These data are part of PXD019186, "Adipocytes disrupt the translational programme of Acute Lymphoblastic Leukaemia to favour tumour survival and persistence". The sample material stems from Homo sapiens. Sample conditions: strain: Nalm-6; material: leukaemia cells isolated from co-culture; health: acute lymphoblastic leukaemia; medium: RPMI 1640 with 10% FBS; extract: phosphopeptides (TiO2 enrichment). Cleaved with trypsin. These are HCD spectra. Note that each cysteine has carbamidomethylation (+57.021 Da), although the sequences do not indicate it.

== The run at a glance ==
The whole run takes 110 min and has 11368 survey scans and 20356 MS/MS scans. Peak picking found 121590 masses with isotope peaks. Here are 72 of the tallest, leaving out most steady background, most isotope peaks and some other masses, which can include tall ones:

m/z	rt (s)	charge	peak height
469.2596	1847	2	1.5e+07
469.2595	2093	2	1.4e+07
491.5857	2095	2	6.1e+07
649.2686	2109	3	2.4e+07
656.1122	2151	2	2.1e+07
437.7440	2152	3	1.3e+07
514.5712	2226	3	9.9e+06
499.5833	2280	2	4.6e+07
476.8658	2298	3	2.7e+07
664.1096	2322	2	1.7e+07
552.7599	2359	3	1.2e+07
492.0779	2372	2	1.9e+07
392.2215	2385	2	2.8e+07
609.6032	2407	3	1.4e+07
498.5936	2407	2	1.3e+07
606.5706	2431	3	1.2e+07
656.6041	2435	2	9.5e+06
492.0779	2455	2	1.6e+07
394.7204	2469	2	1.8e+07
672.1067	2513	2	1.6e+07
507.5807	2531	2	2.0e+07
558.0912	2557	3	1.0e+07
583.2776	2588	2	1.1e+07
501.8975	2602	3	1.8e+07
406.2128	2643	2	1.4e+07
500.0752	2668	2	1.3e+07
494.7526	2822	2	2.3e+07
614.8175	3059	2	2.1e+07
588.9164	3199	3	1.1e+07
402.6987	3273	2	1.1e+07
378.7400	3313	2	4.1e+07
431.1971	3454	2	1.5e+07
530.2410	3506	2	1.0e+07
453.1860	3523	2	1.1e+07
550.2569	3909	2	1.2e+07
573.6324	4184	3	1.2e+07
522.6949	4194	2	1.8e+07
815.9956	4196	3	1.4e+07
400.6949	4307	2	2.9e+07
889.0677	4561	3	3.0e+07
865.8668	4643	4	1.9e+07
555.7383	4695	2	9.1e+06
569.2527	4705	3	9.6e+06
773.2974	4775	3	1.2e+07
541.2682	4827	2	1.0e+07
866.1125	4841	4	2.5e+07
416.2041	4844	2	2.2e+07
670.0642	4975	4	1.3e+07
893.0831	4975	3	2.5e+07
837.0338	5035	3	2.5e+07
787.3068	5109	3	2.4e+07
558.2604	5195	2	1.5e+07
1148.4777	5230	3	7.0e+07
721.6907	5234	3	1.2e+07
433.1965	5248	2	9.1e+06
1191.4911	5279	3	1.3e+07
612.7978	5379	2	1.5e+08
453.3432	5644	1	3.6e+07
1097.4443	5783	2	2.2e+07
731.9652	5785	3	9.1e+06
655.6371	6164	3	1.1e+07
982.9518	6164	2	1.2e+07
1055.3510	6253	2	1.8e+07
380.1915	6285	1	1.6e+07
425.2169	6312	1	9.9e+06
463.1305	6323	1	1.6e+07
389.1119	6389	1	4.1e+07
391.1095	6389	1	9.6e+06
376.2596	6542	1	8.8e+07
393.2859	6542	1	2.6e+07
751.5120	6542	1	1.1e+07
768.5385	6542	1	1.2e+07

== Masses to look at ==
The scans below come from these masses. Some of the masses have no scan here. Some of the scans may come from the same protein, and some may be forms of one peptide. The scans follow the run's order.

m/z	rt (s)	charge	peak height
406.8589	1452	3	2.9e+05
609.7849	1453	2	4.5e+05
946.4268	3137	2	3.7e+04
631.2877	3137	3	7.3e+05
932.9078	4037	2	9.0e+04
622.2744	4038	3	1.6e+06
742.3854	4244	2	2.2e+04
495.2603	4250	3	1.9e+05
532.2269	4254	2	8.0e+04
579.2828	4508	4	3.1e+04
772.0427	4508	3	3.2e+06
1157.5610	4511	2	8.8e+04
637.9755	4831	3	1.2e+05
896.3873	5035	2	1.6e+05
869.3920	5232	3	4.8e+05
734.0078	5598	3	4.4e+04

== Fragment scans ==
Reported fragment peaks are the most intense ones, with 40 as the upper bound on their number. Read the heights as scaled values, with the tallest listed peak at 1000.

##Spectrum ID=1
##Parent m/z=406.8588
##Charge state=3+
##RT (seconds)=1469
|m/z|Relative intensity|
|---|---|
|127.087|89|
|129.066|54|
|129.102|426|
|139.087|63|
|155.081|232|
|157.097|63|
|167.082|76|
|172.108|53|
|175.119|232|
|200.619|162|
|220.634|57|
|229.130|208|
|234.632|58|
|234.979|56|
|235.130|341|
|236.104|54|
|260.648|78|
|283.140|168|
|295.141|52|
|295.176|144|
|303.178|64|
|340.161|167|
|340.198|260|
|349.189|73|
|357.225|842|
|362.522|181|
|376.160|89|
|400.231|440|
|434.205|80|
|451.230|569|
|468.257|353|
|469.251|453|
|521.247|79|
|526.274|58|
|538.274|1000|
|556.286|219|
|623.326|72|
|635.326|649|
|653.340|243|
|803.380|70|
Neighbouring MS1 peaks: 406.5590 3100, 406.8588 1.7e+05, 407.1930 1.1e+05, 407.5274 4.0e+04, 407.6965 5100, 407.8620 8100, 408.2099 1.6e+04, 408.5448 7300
Plausible peptides:
1. KGPGQPSS[Phospho]PQR | 0.99
Assignments: 127.09: GP-CO internal | 155.08: GP internal | 175.12: y1 | 200.62: y3^2 | 234.63: b5^2 | 235.13: y4-H3PO4^2 | 283.14: PGQ internal | 303.18: y2 | 340.16: GPGQ internal | 340.20: b4 | 376.16: y6^2 | 400.23: y3 | 451.23: b5-NH3 | 468.26: b5 | 469.25: y4-H3PO4 | 556.29: y5-H3PO4 | 653.34: y6-H3PO4

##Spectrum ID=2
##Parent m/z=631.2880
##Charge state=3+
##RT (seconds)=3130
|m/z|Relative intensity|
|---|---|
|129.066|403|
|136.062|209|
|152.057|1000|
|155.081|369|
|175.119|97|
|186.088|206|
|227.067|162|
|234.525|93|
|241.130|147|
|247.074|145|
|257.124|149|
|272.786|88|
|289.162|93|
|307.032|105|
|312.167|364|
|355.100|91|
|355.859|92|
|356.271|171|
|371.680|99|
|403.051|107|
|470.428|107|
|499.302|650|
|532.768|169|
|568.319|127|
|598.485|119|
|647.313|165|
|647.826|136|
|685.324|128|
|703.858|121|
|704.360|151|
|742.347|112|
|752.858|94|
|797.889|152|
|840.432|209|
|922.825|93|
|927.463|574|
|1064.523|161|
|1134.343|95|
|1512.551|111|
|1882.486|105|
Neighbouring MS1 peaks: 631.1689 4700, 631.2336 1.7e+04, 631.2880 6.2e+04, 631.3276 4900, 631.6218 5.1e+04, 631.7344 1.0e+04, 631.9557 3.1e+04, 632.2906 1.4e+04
Plausible peptides:
1. AGAGMITQHSSNAS[Phospho]PINR | 0.98
Assignments: 129.07: b2 | 175.12: y1 | 186.09: NA internal | 257.12: b4 | 289.16: y2 | 499.30: y4 | 532.77: y10-H3PO4^2 | 568.32: y5-H3PO4 | 647.31: y12-H3PO4^2 | 703.86: y13-H3PO4^2 | 704.36: y13-H3PO4^2+i | 752.86: y13^2 | 797.89: y15-H3PO4^2 | 840.43: y8-H3PO4 | 927.46: y9-H3PO4 | 1064.52: y10-H3PO4

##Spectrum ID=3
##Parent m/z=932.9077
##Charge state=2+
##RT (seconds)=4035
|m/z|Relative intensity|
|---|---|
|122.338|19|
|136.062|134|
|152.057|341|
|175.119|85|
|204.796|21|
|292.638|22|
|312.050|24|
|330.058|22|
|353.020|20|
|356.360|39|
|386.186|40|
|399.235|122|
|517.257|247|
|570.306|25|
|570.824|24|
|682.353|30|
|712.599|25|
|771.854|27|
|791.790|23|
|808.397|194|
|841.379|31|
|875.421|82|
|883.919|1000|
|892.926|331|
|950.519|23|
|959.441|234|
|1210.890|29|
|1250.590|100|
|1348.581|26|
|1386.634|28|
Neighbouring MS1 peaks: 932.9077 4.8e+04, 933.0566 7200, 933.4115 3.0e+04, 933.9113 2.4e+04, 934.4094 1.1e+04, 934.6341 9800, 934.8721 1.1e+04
Plausible peptides:
1. IERPGEGS[Phospho]PMVDNPMR | 0.90
Assignments: 175.12: y1 | 386.19: y3-NH3 | 399.24: b3 | 517.26: y4 | 682.35: b6 | 808.40: b8-H3PO4 | 883.92: precursor-H3PO4^2 | 959.44: y8 | 1250.59: b12-H3PO4

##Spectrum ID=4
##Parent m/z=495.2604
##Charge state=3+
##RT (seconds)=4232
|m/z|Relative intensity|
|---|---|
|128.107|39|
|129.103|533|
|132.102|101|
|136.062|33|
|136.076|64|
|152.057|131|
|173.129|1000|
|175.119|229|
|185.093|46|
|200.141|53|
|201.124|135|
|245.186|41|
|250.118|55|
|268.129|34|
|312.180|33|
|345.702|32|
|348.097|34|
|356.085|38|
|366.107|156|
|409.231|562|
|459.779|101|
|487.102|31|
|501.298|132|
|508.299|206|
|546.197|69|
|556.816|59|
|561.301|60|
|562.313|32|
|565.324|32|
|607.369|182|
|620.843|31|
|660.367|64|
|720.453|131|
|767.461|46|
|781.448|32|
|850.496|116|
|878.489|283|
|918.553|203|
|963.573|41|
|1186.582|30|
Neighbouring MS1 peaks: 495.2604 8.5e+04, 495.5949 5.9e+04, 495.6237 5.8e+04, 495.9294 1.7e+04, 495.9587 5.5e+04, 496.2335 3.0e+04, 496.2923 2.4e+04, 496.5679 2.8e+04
Plausible peptides:
1. TVPST[Phospho]PTLVVPHR | 0.95
Assignments: 173.13: a2 | 175.12: y1 | 185.09: PS internal | 201.12: b2 | 312.18: y2 | 348.10: PST[Phospho]-H2O internal | 366.11: PST[Phospho] internal | 409.23: y3 | 459.78: y8^2 | 501.30: y9-H3PO4^2 | 508.30: y4 | 607.37: y5 | 720.45: y6 | 918.55: y8

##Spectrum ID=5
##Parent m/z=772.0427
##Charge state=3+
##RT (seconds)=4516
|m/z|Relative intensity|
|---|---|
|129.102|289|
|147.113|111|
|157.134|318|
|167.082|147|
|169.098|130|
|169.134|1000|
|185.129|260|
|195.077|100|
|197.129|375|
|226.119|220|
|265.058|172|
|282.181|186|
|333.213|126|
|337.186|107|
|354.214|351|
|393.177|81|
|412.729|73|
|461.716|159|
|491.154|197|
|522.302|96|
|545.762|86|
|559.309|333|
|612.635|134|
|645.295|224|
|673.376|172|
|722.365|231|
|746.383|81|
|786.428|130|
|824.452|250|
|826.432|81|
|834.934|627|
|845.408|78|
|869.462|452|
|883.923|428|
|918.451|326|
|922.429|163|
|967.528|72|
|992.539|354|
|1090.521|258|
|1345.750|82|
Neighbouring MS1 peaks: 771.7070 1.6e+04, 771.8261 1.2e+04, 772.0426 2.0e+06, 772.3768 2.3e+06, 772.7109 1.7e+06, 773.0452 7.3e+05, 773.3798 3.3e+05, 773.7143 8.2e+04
Plausible peptides:
1. LAPVPS[Phospho]PEPQKPAPVS[Phospho]PESVK | 0.99
Assignments: 129.10: y1-H2O | 147.11: y1 | 157.13: a2 | 169.10: AP internal | 169.13: PV-CO internal | 185.13: b2 | 197.13: PV internal | 226.12: PQ internal | 265.06: PS[Phospho] internal | 282.18: b3 | 333.21: y3 | 354.21: PQK internal | 412.73: y8-H3PO4^2 | 461.72: y8^2 | 491.15: PS[Phospho]PE internal | 522.30: PQKPA internal | 545.76: y10^2 | 559.31: y5 | 645.30: b6 | 673.38: y13-H3PO4^2 | 722.37: y13^2 | 786.43: y15-H3PO4^2 | 824.45: y8-H3PO4 | 918.45: y17-H3PO4^2 | 922.43: y8 | 992.54: y10-H3PO4 | 1090.52: y10 | 1345.75: y13-H3PO4

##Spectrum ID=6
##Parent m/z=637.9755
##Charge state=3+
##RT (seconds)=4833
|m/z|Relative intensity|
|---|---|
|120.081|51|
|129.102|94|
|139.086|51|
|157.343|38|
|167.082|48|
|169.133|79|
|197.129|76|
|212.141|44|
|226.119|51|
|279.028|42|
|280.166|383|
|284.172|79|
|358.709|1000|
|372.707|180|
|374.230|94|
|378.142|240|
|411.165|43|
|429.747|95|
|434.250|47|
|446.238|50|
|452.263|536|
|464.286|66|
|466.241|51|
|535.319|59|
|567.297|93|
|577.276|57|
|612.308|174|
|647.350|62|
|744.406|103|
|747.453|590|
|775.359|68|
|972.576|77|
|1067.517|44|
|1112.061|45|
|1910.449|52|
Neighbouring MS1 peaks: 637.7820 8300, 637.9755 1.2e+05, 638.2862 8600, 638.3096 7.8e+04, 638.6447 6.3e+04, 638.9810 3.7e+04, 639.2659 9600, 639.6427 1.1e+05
Plausible peptides:
1. S[Phospho]PLLAGGS[Phospho]PPQPVVPAHK | 0.90
Assignments: 129.10: y1-H2O | 167.08: b2-H3PO4 | 169.13: PV-CO internal | 197.13: PV internal | 226.12: PQ internal | 280.17: b3-H3PO4 | 284.17: y2 | 374.23: y7^2 | 378.14: b3 | 429.75: y8-NH3^2 | 434.25: y4-H2O | 452.26: y4 | 464.29: b5-H3PO4 | 747.45: y7

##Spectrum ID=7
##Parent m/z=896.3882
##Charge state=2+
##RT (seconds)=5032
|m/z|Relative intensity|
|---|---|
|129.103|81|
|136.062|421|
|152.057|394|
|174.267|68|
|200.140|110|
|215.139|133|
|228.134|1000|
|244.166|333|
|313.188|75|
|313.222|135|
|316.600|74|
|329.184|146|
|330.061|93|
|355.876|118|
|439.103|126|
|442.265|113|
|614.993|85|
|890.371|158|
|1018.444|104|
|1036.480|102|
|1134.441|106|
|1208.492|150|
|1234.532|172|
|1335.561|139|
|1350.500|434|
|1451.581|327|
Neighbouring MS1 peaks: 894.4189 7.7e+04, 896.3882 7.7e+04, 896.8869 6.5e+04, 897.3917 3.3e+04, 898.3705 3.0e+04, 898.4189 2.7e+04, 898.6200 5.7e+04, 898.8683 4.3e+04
Plausible peptides:
1. GGLLTSEEDSGFSTS[Phospho]PK | 0.80
2. GGLLTSEEDSGFS[Phospho]TSPK | 0.05
Assignments under the best match: 129.10: y1-H2O | 200.14: a3 | 215.14: LT internal | 228.13: b3 | 244.17: y2 | 313.19: y3-H3PO4 | 442.27: b5 | 890.37: y8 | 1134.44: y10 | 1350.50: y12 | 1451.58: y13

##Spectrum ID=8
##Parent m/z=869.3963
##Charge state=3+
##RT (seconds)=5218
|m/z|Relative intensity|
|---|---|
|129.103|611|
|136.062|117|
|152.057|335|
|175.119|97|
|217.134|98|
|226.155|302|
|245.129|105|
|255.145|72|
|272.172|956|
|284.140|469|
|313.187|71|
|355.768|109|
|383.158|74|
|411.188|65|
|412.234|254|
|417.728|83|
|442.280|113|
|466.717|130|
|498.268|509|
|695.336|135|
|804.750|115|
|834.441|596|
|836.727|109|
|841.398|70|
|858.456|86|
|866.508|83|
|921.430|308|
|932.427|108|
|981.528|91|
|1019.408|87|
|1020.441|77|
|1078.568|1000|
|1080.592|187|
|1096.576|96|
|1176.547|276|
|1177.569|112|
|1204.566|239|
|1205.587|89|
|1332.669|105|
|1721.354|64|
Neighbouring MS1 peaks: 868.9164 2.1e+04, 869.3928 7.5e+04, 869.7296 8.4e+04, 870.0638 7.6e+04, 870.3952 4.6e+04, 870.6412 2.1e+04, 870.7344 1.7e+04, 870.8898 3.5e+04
Plausible peptides:
1. KPSPSES[Phospho]PEPWKPFPAVS[Phospho]PEPR | 0.75
2. KPSPS[Phospho]ESPEPWKPFPAVS[Phospho]PEPR | 0.15
3. KPS[Phospho]PSESPEPWKPFPAVS[Phospho]PEPR | 0.05
Assignments under the best match: 175.12: y1 | 217.13: PF-CO internal | 226.16: b2 | 245.13: PF internal | 255.15: y2-NH3 | 272.17: y2 | 284.14: PW internal | 313.19: b3 | 412.23: PWK internal | 417.73: y8-H3PO4^2 | 466.72: y8^2 | 498.27: y4 | 695.34: b7-H3PO4 | 834.44: y8-H3PO4 | 858.46: y15-H3PO4^2 | 921.43: b9-H3PO4 | 932.43: y8 | 1019.41: b9 | 1078.57: y10-H3PO4 | 1176.55: y10 | 1204.57: b11-H3PO4 | 1332.67: b12-H3PO4

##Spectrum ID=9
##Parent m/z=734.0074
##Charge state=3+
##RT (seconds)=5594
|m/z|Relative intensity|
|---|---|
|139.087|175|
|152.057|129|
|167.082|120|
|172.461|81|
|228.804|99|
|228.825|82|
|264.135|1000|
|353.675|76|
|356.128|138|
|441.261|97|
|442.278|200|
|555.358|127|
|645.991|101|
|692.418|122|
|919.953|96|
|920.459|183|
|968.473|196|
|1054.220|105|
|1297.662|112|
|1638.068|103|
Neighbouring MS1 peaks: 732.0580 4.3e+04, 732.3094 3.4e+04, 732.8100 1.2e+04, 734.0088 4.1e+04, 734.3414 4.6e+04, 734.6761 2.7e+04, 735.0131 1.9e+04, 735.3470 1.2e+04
Plausible peptides:
1. S[Phospho]PPPTVDESADNAFHLGPLR | 0.90
Assignments: 167.08: b2-H3PO4 | 264.14: b3-H3PO4 | 442.28: y4 | 555.36: y5 | 645.99: y18^3 | 692.42: y6 | 919.95: y17^2 | 920.46: y17^2+i | 968.47: y18^2 | 1297.66: y12

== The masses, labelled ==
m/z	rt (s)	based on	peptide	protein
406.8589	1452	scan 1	KGPGQPSS[Phospho]PQR	CD2BP2
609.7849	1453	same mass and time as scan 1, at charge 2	KGPGQPSS[Phospho]PQR	CD2BP2
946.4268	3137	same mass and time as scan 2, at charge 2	AGAGMITQHSSNAS[Phospho]PINR	SLTM
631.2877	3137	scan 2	AGAGMITQHSSNAS[Phospho]PINR	SLTM
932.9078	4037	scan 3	IERPGEGS[Phospho]PMVDNPMR	UHRF1
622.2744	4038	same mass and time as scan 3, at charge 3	IERPGEGS[Phospho]PMVDNPMR	UHRF1
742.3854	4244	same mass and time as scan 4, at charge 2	TVPST[Phospho]PTLVVPHR	TPR
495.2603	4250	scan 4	TVPST[Phospho]PTLVVPHR	TPR
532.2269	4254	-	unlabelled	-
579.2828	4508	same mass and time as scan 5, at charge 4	LAPVPS[Phospho]PEPQKPAPVS[Phospho]PESVK	CHAMP1
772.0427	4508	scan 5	LAPVPS[Phospho]PEPQKPAPVS[Phospho]PESVK	CHAMP1
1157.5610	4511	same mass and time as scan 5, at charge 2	LAPVPS[Phospho]PEPQKPAPVS[Phospho]PESVK	CHAMP1
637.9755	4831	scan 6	S[Phospho]PLLAGGS[Phospho]PPQPVVPAHK	NUP35
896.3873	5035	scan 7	GGLLTSEEDSGFSTS[Phospho]PK (site uncertain)	ZNF148
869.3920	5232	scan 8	KPSPSES[Phospho]PEPWKPFPAVS[Phospho]PEPR (site uncertain)	CHAMP1
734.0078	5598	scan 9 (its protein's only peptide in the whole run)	S[Phospho]PPPTVDESADNAFHLGPLR	DCAF5 (rests on one peptide)

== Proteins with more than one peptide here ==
- Scans 5 and 8: 2 peptides of Chromosome alignment-maintaining phosphoprotein 1 (CHAMP1, Q96JM3). These scans cover residues 199-219 and 280-301 of its 812 residues.